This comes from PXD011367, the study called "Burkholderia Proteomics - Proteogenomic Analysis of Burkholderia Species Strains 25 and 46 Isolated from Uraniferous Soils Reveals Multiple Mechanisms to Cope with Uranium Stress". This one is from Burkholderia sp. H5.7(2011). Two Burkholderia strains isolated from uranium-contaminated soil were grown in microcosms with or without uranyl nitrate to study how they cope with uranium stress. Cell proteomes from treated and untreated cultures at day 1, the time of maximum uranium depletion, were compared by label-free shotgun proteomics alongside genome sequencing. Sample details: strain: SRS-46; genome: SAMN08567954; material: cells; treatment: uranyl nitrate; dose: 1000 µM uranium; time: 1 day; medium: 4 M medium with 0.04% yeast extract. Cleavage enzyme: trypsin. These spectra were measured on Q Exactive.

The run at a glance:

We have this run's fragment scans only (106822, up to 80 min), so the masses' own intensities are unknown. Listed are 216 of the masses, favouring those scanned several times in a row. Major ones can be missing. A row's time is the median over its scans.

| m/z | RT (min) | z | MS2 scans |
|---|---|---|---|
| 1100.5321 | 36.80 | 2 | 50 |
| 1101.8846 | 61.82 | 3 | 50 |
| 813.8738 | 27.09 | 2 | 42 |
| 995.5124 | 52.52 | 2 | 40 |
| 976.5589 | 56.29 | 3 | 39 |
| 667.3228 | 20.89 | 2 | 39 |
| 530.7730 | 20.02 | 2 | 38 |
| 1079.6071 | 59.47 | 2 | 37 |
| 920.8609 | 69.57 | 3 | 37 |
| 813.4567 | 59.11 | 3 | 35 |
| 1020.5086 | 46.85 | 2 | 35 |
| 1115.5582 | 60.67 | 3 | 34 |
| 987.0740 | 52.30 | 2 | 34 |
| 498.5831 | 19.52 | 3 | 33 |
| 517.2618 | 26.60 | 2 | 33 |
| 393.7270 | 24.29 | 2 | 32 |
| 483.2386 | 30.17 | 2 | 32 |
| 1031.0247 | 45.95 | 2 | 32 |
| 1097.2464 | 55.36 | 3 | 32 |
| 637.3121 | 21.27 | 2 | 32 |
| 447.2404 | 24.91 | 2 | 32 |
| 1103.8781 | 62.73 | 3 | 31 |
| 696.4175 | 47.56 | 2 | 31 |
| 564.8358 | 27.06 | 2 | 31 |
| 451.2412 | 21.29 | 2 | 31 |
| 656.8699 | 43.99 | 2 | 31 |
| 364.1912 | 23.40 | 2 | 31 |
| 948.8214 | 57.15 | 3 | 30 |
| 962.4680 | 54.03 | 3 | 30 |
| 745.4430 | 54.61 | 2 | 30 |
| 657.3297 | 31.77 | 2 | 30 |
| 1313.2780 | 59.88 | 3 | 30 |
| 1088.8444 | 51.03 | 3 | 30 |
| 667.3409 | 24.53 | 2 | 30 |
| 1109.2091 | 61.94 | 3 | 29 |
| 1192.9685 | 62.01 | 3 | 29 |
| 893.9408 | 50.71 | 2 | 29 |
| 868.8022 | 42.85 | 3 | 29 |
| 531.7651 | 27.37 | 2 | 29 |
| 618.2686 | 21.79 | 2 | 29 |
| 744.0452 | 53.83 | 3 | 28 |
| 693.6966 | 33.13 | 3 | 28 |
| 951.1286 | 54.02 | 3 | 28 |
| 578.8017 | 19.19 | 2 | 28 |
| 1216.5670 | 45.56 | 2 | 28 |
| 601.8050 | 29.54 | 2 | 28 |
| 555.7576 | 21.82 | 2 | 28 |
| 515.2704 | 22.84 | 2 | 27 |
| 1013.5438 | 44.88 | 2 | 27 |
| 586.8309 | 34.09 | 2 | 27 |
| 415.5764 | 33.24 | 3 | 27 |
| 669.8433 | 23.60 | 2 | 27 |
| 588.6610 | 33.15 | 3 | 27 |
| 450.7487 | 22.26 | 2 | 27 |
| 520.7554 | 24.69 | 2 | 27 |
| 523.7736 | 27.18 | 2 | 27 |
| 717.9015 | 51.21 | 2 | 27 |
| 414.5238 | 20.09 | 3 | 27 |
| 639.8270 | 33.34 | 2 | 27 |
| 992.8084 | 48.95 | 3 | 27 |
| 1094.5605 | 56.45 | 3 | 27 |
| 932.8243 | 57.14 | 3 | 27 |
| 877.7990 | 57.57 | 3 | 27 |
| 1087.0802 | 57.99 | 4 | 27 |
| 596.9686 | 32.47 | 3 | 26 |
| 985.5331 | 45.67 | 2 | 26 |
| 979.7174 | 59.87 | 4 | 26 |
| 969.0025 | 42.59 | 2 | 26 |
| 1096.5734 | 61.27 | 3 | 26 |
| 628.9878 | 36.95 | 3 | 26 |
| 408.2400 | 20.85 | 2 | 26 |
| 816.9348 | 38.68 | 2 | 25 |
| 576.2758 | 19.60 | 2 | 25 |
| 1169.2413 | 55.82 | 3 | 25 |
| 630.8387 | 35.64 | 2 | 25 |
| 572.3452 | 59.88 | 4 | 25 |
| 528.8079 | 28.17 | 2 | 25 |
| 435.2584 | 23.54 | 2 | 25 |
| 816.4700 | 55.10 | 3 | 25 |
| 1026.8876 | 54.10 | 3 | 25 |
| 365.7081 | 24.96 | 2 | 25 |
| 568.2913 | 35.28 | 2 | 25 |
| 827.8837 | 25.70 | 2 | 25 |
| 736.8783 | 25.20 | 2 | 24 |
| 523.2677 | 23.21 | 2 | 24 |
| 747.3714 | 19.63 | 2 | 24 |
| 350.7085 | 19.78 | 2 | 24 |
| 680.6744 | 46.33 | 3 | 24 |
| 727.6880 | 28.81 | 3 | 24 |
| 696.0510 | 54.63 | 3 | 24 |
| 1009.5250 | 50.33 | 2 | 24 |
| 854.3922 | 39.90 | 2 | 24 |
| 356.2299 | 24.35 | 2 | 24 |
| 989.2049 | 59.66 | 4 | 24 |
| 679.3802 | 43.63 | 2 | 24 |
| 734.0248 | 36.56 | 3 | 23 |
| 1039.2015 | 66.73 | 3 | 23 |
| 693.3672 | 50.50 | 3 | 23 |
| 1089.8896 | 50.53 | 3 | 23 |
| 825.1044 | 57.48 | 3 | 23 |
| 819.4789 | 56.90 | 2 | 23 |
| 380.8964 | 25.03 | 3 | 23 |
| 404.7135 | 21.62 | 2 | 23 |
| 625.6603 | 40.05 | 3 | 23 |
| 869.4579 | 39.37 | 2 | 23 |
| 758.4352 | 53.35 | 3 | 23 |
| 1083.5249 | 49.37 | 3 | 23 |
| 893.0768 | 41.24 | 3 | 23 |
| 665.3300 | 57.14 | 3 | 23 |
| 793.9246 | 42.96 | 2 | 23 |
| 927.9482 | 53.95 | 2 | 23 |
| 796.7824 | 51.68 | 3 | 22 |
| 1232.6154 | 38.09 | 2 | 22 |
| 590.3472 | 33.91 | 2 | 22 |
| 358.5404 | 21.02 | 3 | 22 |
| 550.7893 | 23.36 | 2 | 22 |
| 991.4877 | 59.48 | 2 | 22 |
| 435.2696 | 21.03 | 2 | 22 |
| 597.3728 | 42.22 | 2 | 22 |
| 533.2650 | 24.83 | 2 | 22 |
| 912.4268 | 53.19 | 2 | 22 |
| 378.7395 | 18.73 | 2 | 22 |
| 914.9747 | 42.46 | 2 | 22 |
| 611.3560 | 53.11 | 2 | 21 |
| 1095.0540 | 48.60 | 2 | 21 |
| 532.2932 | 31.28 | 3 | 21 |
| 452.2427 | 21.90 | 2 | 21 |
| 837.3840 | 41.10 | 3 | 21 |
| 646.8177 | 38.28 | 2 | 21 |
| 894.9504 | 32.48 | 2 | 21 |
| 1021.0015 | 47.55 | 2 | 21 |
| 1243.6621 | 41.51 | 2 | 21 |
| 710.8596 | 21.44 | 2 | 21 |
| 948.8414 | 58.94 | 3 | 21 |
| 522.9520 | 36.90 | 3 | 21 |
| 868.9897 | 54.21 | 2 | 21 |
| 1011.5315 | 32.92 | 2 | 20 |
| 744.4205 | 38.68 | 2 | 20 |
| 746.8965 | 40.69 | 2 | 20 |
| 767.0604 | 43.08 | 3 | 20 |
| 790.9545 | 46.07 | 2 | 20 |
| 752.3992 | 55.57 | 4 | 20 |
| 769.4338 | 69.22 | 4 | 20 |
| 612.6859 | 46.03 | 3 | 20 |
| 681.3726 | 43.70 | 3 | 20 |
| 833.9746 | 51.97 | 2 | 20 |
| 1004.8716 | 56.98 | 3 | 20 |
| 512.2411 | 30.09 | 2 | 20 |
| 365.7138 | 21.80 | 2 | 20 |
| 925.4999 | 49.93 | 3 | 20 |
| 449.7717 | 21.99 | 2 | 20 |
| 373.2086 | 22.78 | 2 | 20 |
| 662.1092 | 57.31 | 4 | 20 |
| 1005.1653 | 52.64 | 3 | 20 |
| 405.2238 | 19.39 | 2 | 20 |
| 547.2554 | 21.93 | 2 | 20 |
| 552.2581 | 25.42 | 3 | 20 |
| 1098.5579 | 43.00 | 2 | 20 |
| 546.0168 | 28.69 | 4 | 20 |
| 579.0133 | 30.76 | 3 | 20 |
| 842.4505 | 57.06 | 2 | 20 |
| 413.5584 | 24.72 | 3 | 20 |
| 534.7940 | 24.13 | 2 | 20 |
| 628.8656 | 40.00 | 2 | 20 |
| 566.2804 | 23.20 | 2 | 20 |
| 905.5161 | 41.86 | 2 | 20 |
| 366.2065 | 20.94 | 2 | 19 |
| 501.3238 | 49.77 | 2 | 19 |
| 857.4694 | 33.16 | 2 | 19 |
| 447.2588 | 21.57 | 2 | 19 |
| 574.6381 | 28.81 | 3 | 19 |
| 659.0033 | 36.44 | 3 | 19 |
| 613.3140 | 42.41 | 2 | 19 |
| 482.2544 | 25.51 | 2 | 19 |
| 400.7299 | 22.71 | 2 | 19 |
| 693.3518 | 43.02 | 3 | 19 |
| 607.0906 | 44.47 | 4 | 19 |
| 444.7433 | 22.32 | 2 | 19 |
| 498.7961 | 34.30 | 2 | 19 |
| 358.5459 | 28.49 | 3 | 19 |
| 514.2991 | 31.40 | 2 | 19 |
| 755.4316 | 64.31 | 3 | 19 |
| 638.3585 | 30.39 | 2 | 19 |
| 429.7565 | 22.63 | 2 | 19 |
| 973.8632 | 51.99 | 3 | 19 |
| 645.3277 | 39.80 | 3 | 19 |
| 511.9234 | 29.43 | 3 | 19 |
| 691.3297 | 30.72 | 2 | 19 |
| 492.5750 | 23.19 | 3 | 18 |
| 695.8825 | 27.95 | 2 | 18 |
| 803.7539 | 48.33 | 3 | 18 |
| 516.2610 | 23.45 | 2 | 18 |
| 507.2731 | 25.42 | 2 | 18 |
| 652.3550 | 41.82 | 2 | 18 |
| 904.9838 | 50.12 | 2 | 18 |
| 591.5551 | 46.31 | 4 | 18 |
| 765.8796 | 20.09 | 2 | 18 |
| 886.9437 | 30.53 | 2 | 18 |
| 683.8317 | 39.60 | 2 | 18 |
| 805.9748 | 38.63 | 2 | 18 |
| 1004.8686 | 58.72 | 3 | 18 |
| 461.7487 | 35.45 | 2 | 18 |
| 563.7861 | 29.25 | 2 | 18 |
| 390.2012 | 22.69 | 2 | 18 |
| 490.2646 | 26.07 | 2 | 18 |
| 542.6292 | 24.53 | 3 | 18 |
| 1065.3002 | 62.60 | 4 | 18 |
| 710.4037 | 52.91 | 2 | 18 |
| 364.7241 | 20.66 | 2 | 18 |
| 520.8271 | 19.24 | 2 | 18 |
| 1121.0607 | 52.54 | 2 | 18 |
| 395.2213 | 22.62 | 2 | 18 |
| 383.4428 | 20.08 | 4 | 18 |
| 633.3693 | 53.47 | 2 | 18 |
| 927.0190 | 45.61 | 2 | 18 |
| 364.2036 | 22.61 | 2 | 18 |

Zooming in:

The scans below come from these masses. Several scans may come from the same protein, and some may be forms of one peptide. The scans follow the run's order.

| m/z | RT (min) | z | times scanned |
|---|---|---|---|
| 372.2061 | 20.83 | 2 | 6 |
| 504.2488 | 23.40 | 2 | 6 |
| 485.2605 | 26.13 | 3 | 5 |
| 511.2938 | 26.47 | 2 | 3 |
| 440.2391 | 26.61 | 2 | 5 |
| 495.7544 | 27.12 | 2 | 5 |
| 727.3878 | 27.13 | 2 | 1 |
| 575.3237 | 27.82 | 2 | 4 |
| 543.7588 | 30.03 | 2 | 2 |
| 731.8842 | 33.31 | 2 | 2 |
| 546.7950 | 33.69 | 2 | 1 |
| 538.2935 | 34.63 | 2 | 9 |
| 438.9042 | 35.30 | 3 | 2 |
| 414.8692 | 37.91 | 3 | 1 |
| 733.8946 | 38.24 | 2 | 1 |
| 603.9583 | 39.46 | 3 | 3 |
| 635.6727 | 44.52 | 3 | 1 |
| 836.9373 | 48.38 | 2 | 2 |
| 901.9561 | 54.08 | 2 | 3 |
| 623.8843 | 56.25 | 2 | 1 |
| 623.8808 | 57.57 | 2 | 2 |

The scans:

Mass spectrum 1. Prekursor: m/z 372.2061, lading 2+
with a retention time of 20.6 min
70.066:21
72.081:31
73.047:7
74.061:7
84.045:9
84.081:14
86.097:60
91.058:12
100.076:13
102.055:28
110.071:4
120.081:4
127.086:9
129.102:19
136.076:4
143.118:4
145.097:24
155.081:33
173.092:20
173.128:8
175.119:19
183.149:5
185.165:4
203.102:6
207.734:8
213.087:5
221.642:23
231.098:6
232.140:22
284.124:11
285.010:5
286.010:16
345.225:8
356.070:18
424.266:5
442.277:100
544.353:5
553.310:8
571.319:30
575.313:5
ID: ATEPLGR
Confidence in the match: 99%
Assignments: 70.066 [imm. P] | 74.061 [imm. T] | 84.045 [imm. E-H2O] | 86.097 [imm. L/I] | 102.055 [imm. E] | 145.097 [a2] | 155.081 [b2-H2O] | 173.092 [b2] | 175.119 [y1] | 203.102 [internal TE-CO] | 213.087 [internal TE-H2O] | 221.642 [y4²⁺] | 231.098 [internal TE] | 232.140 [y2] | 284.124 [b3-H2O] | 345.225 [y3] | 424.266 [y4-H2O] | 442.277 [y4] | 553.310 [y5-H2O] | 571.319 [y5]

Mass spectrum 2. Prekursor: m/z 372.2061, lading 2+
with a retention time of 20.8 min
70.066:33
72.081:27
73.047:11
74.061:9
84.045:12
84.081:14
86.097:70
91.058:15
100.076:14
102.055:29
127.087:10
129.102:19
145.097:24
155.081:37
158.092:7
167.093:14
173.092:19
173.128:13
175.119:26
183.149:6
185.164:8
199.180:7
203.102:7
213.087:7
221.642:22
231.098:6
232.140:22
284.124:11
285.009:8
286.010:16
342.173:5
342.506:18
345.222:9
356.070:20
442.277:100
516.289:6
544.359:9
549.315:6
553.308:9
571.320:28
Same precursor as scan 1 and at about the same time. Shared peaks include that scan's b2, y1, y2, y3, y4, y4²⁺ and y5.
ID: ATEPLGR
Confidence in the match: 99%
Assignments: 70.066 [imm. P] | 74.061 [imm. T] | 84.045 [imm. E-H2O] | 86.097 [imm. L/I] | 102.055 [imm. E] | 145.097 [a2] | 155.081 [b2-H2O] | 158.092 [y1-NH3] | 173.092 [b2] | 175.119 [y1] | 203.102 [internal TE-CO] | 213.087 [internal TE-H2O] | 221.642 [y4²⁺] | 231.098 [internal TE] | 232.140 [y2] | 284.124 [b3-H2O] | 345.222 [y3] | 442.277 [y4] | 553.308 [y5-H2O] | 571.320 [y5]

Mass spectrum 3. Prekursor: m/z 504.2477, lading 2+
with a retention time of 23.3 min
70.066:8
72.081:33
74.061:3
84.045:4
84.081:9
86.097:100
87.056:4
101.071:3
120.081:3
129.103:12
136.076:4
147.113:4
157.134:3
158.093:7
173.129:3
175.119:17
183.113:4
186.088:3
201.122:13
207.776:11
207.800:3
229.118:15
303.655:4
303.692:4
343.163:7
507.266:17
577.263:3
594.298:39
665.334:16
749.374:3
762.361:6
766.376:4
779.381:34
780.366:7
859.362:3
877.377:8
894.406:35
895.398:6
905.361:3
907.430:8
ID: IDNASGQFR
Confidence in the match: 99%
Assignments: 84.045 [imm. Q-NH3] | 86.097 [imm. L/I] | 87.056 [imm. N] | 101.071 [imm. Q] | 120.081 [imm. F] | 158.093 [y1-NH3] | 175.119 [y1] | 186.088 [internal NA] | 201.122 [a2] | 229.118 [b2] | 343.163 [b3] | 507.266 [y4] | 594.298 [y5] | 665.334 [y6] | 779.381 [y7] | 877.377 [y8-NH3] | 894.406 [y8]

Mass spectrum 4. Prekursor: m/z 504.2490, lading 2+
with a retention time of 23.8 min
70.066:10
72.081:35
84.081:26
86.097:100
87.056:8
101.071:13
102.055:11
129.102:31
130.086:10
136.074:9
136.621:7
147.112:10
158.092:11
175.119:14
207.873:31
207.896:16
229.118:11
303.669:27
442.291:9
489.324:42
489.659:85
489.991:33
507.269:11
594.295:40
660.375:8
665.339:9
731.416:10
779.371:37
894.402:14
Same precursor as scan 3. Recurring here: that scan's b2, y1, y4, y5, y6, y7 and y8.
ID: IDNASGQFR
Confidence in the match: 99%
Assignments: 86.097 [imm. L/I] | 87.056 [imm. N] | 101.071 [imm. Q] | 158.092 [y1-NH3] | 175.119 [y1] | 229.118 [b2] | 507.269 [y4] | 594.295 [y5] | 665.339 [y6] | 779.371 [y7] | 894.402 [y8]

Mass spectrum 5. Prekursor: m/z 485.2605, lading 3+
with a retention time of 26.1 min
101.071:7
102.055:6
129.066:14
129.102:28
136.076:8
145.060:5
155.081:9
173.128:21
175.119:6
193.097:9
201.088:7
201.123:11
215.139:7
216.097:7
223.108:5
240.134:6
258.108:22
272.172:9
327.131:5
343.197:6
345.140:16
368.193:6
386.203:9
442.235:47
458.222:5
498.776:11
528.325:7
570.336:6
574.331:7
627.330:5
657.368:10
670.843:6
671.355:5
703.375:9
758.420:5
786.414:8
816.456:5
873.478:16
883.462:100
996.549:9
ID: no reliable match

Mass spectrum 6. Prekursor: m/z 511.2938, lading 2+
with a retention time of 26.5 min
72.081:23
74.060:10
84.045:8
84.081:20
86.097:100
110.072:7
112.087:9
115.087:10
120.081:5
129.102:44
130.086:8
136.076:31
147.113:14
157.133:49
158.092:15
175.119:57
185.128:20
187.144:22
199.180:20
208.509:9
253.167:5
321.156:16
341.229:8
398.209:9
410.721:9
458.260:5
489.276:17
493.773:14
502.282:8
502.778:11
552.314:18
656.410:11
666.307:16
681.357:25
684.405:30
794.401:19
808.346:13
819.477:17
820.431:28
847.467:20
ID: ALRETLYR
Confidence in the match: 99%
Assignments: 74.060 [imm. T] | 84.045 [imm. E-H2O] | 86.097 [imm. L/I] | 112.087 [imm. R-NH3] | 136.076 [imm. Y] | 157.133 [a2] | 158.092 [y1-NH3] | 175.119 [y1] | 185.128 [b2] | 321.156 [y2-NH3] | 341.229 [b3] | 410.721 [y6-NH3²⁺] | 502.778 [precursor-NH3²⁺] | 552.314 [y4] | 656.410 [a6] | 681.357 [y5] | 684.405 [b6] | 819.477 [a7] | 820.431 [y6-NH3] | 847.467 [b7]

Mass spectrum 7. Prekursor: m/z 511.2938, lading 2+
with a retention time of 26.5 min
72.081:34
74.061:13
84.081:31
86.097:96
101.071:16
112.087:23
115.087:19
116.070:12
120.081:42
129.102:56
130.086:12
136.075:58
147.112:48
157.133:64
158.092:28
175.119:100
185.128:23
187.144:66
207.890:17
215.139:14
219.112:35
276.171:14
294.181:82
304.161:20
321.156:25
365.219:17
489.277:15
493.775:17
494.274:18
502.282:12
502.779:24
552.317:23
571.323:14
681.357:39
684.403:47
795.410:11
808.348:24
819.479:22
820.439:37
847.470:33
Same precursor as scan 6 and at about the same time. Recurring here: scan 6's b2, b6, b7, y1, y4 and y5.
ID: ALRETLYR
Confidence in the match: 99%
Assignments: 74.061 [imm. T] | 86.097 [imm. L/I] | 112.087 [imm. R-NH3] | 136.075 [imm. Y] | 157.133 [a2] | 158.092 [y1-NH3] | 175.119 [y1] | 185.128 [b2] | 187.144 [internal TL-CO] | 215.139 [internal TL] | 321.156 [y2-NH3] | 502.282 [precursor-H2O²⁺] | 502.779 [precursor-NH3²⁺] | 552.317 [y4] | 571.323 [b5] | 681.357 [y5] | 684.403 [b6] | 820.439 [y6-NH3] | 847.470 [b7]

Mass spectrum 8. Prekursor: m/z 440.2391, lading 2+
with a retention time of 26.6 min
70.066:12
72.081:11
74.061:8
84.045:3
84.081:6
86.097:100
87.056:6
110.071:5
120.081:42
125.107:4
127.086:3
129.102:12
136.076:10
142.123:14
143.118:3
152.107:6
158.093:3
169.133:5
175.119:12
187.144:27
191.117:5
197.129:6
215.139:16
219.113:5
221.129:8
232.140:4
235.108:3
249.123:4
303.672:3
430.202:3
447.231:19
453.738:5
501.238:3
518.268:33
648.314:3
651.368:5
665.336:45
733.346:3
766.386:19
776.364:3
ID: LTFANTGR
Confidence in the match: 99%
Assignments: 74.061 [imm. T] | 86.097 [imm. L/I] | 87.056 [imm. N] | 120.081 [imm. F] | 158.093 [y1-NH3] | 175.119 [y1] | 187.144 [a2] | 191.117 [internal FA-CO] | 197.129 [b2-H2O] | 215.139 [b2] | 219.113 [internal FA] | 221.129 [internal TF-CO] | 232.140 [y2] | 249.123 [internal TF] | 430.202 [y4-NH3] | 447.231 [y4] | 501.238 [y5-NH3] | 518.268 [y5] | 648.314 [y6-NH3] | 665.336 [y6] | 766.386 [y7]

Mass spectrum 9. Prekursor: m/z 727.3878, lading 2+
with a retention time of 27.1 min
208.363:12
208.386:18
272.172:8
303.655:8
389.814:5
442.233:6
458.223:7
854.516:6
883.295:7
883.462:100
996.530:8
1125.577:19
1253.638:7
ID: LSGAELPED(me)QKPR
Confidence in the match: 20%
Other contenders: LSGAELPE(me)DQKPR (10%); LSGAELPEDQK(me)PR (5%)
The peaks do not settle the modification site.
Assignments for the leading candidate: 272.172 [y2] | 442.233 [y7²⁺] | 458.223 [b5] | 883.462 [y7] | 996.530 [y8] | 1125.577 [y9] | 1253.638 [y11]

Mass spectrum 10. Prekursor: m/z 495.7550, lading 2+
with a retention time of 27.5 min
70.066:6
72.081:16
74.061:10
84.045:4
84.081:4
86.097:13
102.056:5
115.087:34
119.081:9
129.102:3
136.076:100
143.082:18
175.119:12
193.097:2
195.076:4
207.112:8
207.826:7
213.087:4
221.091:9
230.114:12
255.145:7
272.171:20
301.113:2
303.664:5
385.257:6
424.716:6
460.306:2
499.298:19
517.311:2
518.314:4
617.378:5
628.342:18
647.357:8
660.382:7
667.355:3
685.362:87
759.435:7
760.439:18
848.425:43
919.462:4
ID: AAYGENLPR
Confidence in the match: 99%
Assignments: 70.066 [imm. P] | 84.045 [imm. E-H2O] | 86.097 [imm. L/I] | 102.056 [imm. E] | 115.087 [a2] | 136.076 [imm. Y] | 143.082 [b2] | 175.119 [y1] | 193.097 [internal YG-CO] | 221.091 [internal YG] | 255.145 [y2-NH3] | 272.171 [y2] | 301.113 [internal GEN] | 385.257 [y3] | 424.716 [y7²⁺] | 499.298 [y4] | 628.342 [y5] | 667.355 [y6-H2O] | 685.362 [y6] | 848.425 [y7] | 919.462 [y8]

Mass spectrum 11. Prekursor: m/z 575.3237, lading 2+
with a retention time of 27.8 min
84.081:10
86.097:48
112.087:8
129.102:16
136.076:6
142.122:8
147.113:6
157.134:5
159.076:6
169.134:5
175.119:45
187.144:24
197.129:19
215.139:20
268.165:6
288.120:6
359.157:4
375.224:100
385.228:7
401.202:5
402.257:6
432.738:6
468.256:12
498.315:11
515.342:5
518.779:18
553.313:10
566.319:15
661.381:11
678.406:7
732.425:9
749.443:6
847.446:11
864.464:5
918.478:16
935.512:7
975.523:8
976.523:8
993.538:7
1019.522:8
ID: unidentified

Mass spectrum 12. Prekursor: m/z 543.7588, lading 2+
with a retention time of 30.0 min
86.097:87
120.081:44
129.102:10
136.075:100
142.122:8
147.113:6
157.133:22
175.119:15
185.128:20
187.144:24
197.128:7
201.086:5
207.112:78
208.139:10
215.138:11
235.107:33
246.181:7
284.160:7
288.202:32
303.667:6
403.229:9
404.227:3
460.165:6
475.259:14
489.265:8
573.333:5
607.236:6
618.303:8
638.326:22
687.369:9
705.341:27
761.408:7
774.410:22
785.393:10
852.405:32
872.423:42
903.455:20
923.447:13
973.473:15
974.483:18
ID: YAFSENEVK
Confidence in the match: 99%
Assignments: 120.081 [imm. F] | 129.102 [y1-H2O] | 136.075 [imm. Y] | 147.113 [y1] | 207.112 [a2] | 235.107 [b2] | 246.181 [y2] | 460.165 [internal SENE] | 489.265 [y4] | 618.303 [y5] | 705.341 [y6] | 852.405 [y7] | 923.447 [y8]
Likely also present: ITSFYATQR (2+), giving 175.119 [y1] | 215.138 [b2] | 404.227 [y3] | 475.259 [y4] | 638.326 [y5] | 785.393 [y6] | 872.423 [y7] | 973.473 [y8]

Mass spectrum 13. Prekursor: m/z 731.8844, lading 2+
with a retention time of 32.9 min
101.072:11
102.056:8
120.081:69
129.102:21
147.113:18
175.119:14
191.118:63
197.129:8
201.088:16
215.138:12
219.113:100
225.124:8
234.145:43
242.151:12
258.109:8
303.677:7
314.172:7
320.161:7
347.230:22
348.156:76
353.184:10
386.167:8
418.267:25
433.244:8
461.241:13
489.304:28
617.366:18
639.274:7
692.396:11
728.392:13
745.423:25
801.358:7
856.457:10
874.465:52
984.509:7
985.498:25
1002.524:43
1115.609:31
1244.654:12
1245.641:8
ID: FAELQEQQAALSK
Confidence in the match: 99%
Assignments: 101.072 [imm. Q] | 102.056 [imm. E] | 120.081 [imm. F] | 129.102 [y1-H2O] | 147.113 [y1] | 191.118 [a2] | 201.088 [internal AE] | 219.113 [b2] | 234.145 [y2] | 242.151 [internal LQ] | 258.109 [internal QE] | 314.172 [internal AEL] | 320.161 [a3] | 347.230 [y3] | 348.156 [b3] | 386.167 [internal QEQ] | 418.267 [y4] | 433.244 [a4] | 461.241 [b4] | 489.304 [y5] | 617.366 [y6] | 728.392 [y7-NH3] | 745.423 [y7] | 856.457 [y8-H2O] | 874.465 [y8] | 984.509 [y9-H2O] | 985.498 [y9-NH3] | 1002.524 [y9] | 1115.609 [y10] | 1244.654 [y11]

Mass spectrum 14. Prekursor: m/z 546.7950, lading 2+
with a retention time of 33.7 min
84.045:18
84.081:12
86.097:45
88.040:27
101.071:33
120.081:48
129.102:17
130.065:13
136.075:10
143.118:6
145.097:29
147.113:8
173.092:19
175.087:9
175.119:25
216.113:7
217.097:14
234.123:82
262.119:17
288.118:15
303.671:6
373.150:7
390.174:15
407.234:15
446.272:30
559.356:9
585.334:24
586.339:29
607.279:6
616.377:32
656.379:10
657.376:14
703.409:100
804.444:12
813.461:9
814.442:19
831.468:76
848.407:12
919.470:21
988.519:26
ID: NFQSGLGTLR
Confidence in the match: 99%
Assignments: 84.045 [imm. Q-NH3] | 86.097 [imm. L/I] | 101.071 [imm. Q] | 120.081 [imm. F] | 175.119 [y1] | 234.123 [a2] | 262.119 [b2] | 373.150 [b3-NH3] | 390.174 [b3] | 407.234 [y8-H2O²⁺] | 446.272 [y4] | 559.356 [y5] | 616.377 [y6] | 703.409 [y7] | 813.461 [y8-H2O] | 814.442 [y8-NH3] | 831.468 [y8]

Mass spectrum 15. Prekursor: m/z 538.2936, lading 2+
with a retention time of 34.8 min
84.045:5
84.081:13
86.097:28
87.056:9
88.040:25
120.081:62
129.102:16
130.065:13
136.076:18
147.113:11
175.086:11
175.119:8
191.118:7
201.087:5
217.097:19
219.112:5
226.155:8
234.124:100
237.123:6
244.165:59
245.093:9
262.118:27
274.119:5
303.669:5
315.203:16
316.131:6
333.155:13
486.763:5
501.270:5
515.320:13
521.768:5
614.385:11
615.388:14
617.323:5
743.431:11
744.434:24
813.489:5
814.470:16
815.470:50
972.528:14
ID: NFAEVSLAPK
Confidence in the match: 99%
Assignments: 84.045 [imm. E-H2O] | 84.081 [imm. K-NH3] | 86.097 [imm. L/I] | 87.056 [a1] | 120.081 [imm. F] | 129.102 [y1-H2O] | 147.113 [y1] | 191.118 [internal FA-CO] | 201.087 [internal AE] | 219.112 [internal FA] | 226.155 [y2-H2O] | 234.124 [a2] | 244.165 [y2] | 245.093 [b2-NH3] | 262.118 [b2] | 315.203 [y3] | 316.131 [b3-NH3] | 333.155 [b3] | 515.320 [y5] | 614.385 [y6] | 743.431 [y7] | 814.470 [y8]

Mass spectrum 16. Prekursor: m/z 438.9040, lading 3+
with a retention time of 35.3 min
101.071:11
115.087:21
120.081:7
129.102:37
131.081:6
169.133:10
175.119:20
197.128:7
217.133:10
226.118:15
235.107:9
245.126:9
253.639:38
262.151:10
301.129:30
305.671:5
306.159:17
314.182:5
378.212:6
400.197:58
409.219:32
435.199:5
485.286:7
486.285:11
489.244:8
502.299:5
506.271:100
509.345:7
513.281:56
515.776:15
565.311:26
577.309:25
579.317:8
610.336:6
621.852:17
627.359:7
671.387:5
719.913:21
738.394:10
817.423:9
ID: YHVIPQAPFSR
Confidence in the match: 99%
Assignments: 101.071 [imm. Q] | 120.081 [imm. F] | 175.119 [y1] | 226.118 [internal PQ] | 235.107 [internal FS] | 245.126 [y2-NH3] | 253.639 [y4²⁺] | 262.151 [y2] | 301.129 [b2] | 305.671 [b5²⁺] | 400.197 [b3] | 409.219 [y3] | 485.286 [a4] | 489.244 [y4-NH3] | 506.271 [y4] | 513.281 [b4] | 577.309 [y5] | 610.336 [b5] | 738.394 [b6]

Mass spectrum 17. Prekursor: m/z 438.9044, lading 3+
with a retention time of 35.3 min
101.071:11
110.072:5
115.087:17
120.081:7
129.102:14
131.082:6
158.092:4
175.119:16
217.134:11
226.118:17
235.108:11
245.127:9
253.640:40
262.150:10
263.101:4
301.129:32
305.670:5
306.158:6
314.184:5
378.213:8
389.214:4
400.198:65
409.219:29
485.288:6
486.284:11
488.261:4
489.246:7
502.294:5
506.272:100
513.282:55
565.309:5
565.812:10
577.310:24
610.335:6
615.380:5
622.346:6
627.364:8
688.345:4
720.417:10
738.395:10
The same precursor as scan 16 and at about the same time. Recurring here: scan 16's b5²⁺, b6, y1, y2, y3, y4, y4²⁺ and y5.
ID: YHVIPQAPFSR
Confidence in the match: 99%
Assignments: 101.071 [imm. Q] | 110.072 [imm. H] | 120.081 [imm. F] | 158.092 [y1-NH3] | 175.119 [y1] | 226.118 [internal PQ] | 235.108 [internal FS] | 245.127 [y2-NH3] | 253.640 [y4²⁺] | 262.150 [y2] | 301.129 [b2] | 305.670 [b5²⁺] | 400.198 [b3] | 409.219 [y3] | 485.288 [a4] | 488.261 [y4-H2O] | 489.246 [y4-NH3] | 506.272 [y4] | 513.282 [b4] | 577.310 [y5] | 610.335 [b5] | 688.345 [y6-NH3] | 738.395 [b6]

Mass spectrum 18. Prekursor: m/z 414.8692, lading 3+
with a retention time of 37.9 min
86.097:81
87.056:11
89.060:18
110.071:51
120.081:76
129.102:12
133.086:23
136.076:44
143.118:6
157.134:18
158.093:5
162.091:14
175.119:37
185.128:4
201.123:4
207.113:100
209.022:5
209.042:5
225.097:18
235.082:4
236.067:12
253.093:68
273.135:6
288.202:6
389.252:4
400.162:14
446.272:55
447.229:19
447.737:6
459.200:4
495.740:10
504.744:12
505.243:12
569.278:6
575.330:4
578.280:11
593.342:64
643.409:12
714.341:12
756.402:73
ID: SFDHYFGTLR
Confidence in the match: 99%
Assignments: 86.097 [imm. L/I] | 110.071 [imm. H] | 120.081 [imm. F] | 136.076 [imm. Y] | 158.093 [y1-NH3] | 175.119 [y1] | 207.113 [a2] | 225.097 [internal DH-CO] | 253.093 [internal DH] | 288.202 [y2] | 389.252 [y3] | 400.162 [internal FDH] | 446.272 [y4] | 447.229 [y7²⁺] | 495.740 [y8-H2O²⁺] | 504.744 [y8²⁺] | 505.243 [y8²⁺ iso1] | 569.278 [y9-H2O²⁺] | 575.330 [y5-H2O] | 578.280 [y9²⁺] | 593.342 [y5] | 756.402 [y6]

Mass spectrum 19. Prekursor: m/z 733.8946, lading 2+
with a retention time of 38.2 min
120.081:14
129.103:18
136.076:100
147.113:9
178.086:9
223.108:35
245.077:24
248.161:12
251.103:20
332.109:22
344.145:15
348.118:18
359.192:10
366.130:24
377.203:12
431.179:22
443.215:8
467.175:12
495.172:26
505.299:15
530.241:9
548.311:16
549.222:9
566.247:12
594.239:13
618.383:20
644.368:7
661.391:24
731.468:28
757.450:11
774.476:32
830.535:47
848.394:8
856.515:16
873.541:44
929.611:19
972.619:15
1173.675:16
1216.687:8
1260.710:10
ID: none found

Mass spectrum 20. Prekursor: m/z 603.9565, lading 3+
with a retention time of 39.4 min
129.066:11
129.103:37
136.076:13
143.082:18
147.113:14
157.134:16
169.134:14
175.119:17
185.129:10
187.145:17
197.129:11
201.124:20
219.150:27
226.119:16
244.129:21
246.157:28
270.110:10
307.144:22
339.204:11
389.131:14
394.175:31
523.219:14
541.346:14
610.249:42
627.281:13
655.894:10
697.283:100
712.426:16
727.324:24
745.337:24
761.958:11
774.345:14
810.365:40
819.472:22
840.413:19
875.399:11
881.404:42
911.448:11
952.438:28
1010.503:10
ID: unassigned

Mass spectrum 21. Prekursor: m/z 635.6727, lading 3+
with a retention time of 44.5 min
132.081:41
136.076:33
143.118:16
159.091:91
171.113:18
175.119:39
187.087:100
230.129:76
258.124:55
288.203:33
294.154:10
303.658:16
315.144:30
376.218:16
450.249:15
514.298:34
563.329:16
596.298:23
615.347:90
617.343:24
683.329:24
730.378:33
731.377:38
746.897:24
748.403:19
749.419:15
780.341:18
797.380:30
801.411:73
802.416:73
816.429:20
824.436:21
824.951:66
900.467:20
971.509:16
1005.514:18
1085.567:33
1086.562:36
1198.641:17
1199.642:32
ID: AWGVVGHLNAVADTPELR
Confidence in the match: 99%
Assignments: 143.118 [internal AV-CO] | 159.091 [imm. W] | 171.113 [internal AV] | 175.119 [y1] | 230.129 [a2] | 258.124 [b2] | 288.203 [y2] | 294.154 [internal VGH] | 315.144 [b3] | 514.298 [y4] | 615.347 [y5] | 730.378 [y6] | 801.411 [y7] | 802.416 [y7 iso1] | 824.436 [y16²⁺] | 900.467 [y8] | 971.509 [y9] | 1005.514 [b10] | 1085.567 [y10] | 1086.562 [y10 iso1] | 1198.641 [y11]

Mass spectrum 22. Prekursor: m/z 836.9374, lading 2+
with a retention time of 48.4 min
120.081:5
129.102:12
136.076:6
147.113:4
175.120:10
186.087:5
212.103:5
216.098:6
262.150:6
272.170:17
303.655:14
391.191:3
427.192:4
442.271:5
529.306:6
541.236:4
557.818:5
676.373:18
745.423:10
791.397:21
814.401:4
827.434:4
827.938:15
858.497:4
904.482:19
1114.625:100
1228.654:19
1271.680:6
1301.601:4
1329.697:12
ID: ASANTNPLLDFSGLPR
Confidence in the match: 99%
Assignments: 120.081 [imm. F] | 175.120 [y1] | 186.087 [internal AN] | 212.103 [b3-H2O] | 216.098 [internal NT] | 272.170 [y2] | 427.192 [b5-H2O] | 442.271 [y4] | 529.306 [y5] | 541.236 [b6-H2O] | 557.818 [y10²⁺] | 676.373 [y6] | 791.397 [y7] | 827.938 [precursor-H2O²⁺] | 904.482 [y8] | 1114.625 [y10] | 1228.654 [y11] | 1329.697 [y12]

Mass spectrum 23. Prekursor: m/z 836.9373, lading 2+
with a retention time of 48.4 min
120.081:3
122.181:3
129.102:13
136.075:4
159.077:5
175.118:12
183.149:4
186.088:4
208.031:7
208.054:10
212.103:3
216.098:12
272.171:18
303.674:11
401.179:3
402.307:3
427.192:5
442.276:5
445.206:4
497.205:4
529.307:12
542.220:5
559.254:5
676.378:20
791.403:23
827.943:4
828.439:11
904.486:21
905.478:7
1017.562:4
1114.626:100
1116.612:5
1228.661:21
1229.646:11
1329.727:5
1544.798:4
The same precursor as scan 22 and at about the same time. Shared peaks include that scan's y2, y4, y5, y6, y7, y8, y10 and y11.
ID: ASANTNPLLDFSGLPR
Confidence in the match: 99%
Assignments: 120.081 [imm. F] | 159.077 [b2] | 175.118 [y1] | 186.088 [internal AN] | 212.103 [b3-H2O] | 216.098 [internal NT] | 272.171 [y2] | 401.179 [internal ANTN] | 427.192 [b5-H2O] | 442.276 [y4] | 445.206 [b5] | 529.307 [y5] | 542.220 [b6-NH3] | 559.254 [b6] | 676.378 [y6] | 791.403 [y7] | 827.943 [precursor-H2O²⁺] | 904.486 [y8] | 1017.562 [y9] | 1114.626 [y10] | 1228.661 [y11] | 1329.727 [y12]

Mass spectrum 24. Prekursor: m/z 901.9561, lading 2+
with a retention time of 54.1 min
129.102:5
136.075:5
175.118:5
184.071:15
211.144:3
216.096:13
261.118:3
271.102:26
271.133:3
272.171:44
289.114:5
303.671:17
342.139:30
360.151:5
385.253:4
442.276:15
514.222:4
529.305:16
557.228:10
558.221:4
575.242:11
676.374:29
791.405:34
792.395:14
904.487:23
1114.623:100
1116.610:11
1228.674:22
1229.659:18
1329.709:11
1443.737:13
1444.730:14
Against scan 22, the neutral mass is about 130.04 Da heavier. Shared peaks include that scan's y4, y5, y6, y7, y8, y10, y11 and y12.
ID: (carb)-SASANTNPLLDFSGLPR
Confidence in the match: 90%
Assignments: 175.118 [y1] | 184.071 [b2-H2O] | 211.144 [internal PL] | 216.096 [internal NT] | 261.118 [a3] | 271.102 [b3-H2O] | 272.171 [y2] | 289.114 [b3] | 342.139 [b4-H2O] | 360.151 [b4] | 385.253 [y3] | 442.276 [y4] | 529.305 [y5] | 557.228 [b6-H2O] | 558.221 [b6-NH3] | 575.242 [b6] | 676.374 [y6] | 791.405 [y7] | 904.487 [y8] | 1114.623 [y10] | 1228.674 [y11] | 1329.709 [y12] | 1443.737 [y13] | 1444.730 [y13 iso1]

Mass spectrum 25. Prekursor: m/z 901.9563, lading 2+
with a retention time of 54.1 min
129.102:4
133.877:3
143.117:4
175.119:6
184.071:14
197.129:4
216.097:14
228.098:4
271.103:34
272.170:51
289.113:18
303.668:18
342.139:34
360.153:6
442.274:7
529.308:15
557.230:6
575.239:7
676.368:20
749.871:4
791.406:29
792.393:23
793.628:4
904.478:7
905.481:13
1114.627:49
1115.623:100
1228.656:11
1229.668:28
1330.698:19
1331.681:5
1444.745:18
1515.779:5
Same precursor as scan 24 and at about the same time. The peaks in common include scan 24's y2, y4, y5, y6, y7, y8, y10 and y11.
ID: (carb)-SASANTNPLLDFSGLPR
Confidence in the match: 90%
Assignments: 175.119 [y1] | 184.071 [b2-H2O] | 216.097 [internal NT] | 271.103 [b3-H2O] | 272.170 [y2] | 289.113 [b3] | 342.139 [b4-H2O] | 360.153 [b4] | 442.274 [y4] | 529.308 [y5] | 557.230 [b6-H2O] | 575.239 [b6] | 676.368 [y6] | 791.406 [y7] | 792.393 [y15-H2O²⁺] | 904.478 [y8] | 1114.627 [y10] | 1228.656 [y11]

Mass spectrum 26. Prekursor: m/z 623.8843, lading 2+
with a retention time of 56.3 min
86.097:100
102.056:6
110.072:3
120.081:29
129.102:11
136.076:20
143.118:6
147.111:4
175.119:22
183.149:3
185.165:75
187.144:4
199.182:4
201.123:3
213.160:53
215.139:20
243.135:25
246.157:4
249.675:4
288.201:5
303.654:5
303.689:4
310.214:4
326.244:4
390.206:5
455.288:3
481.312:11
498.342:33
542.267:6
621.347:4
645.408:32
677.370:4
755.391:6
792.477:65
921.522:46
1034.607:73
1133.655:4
ID: LVLEFFPLLR
Confidence in the match: 99%
Assignments: 86.097 [imm. L/I] | 102.056 [imm. E] | 120.081 [imm. F] | 175.119 [y1] | 185.165 [a2] | 213.160 [b2] | 215.139 [internal LE-CO] | 243.135 [internal LE] | 288.201 [y2] | 326.244 [b3] | 455.288 [b4] | 481.312 [y4-NH3] | 498.342 [y4] | 645.408 [y5] | 792.477 [y6] | 921.522 [y7] | 1034.607 [y8]

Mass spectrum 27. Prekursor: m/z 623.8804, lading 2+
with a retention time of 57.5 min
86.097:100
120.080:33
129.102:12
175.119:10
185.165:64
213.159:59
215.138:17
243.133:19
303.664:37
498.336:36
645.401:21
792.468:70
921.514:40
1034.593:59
Same precursor as scan 26. Shared peaks include that scan's b2, y1, y4, y5, y6, y7 and y8.
ID: LVLEFFPLLR
Confidence in the match: 99%
Assignments: 86.097 [imm. L/I] | 120.080 [imm. F] | 175.119 [y1] | 185.165 [a2] | 213.159 [b2] | 215.138 [internal LE-CO] | 243.133 [internal LE] | 498.336 [y4] | 645.401 [y5] | 792.468 [y6] | 921.514 [y7] | 1034.593 [y8]

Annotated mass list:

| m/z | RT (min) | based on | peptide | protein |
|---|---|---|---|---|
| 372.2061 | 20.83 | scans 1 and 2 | ATEPLGR | oligopeptidase A (A0A119UPK3) |
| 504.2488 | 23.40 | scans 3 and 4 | IDNASGQFR | phospholipase C (A0A103QX27) |
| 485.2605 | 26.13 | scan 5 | unassigned | - |
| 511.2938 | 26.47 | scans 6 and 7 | ALRETLYR | oligopeptidase A (A0A119UPK3) |
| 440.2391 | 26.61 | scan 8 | LTFANTGR | phospholipase C (A0A103QX27) |
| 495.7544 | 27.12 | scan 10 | AAYGENLPR | oligopeptidase A (A0A119UPK3) |
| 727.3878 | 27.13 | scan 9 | LSGAELPED(me)QKPR (only a guess) | oligopeptidase A (A0A119UPK3), if the peptide is right |
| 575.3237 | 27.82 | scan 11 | unassigned | - |
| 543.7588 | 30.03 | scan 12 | YAFSENEVK | oligopeptidase A (A0A119UPK3) |
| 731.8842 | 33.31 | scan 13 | FAELQEQQAALSK | oligopeptidase A (A0A119UPK3) |
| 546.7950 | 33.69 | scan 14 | NFQSGLGTLR | oligopeptidase A (A0A119UPK3) |
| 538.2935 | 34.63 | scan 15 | NFAEVSLAPK | oligopeptidase A (A0A119UPK3) |
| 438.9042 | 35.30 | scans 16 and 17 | YHVIPQAPFSR | oligopeptidase A (A0A119UPK3) |
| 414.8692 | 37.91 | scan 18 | SFDHYFGTLR | phospholipase C (A0A103QX27) |
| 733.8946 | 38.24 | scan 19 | unassigned | - |
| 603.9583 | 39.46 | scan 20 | unassigned | - |
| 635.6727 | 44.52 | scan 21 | AWGVVGHLNAVADTPELR | oligopeptidase A (A0A119UPK3) |
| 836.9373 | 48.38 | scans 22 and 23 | ASANTNPLLDFSGLPR | oligopeptidase A (A0A119UPK3) |
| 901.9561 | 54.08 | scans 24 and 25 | (carb)-SASANTNPLLDFSGLPR | oligopeptidase A (A0A119UPK3) |
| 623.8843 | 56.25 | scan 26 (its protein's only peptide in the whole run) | LVLEFFPLLR | Intermembrane phospholipid transport system permease protein MlaE (A0A0J5WET9) (rests on one peptide) |
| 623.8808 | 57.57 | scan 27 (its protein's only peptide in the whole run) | LVLEFFPLLR | Intermembrane phospholipid transport system permease protein MlaE (A0A0J5WET9) (rests on one peptide) |

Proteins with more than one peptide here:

- Scans 1, 2, 6, 7, 10, 12, 13, 14, 15, 16, 17, 21, 22, 23, 24 and 25: 11 peptides of oligopeptidase A (WJ35_01385, A0A119UPK3, Burkholderia ubonensis). These scans cover residues 2-18, 64-97, 157-169, 235-242, 286-295, 355-363, 548-557 and 591-601 of its 695 residues. Scan 9 may belong here too.
- Scans 3, 4, 8 and 18: 3 peptides of phospholipase C (WJ33_35260, A0A103QX27, Burkholderia ubonensis). These scans cover residues 59-68 and 517-533 of its 720 residues.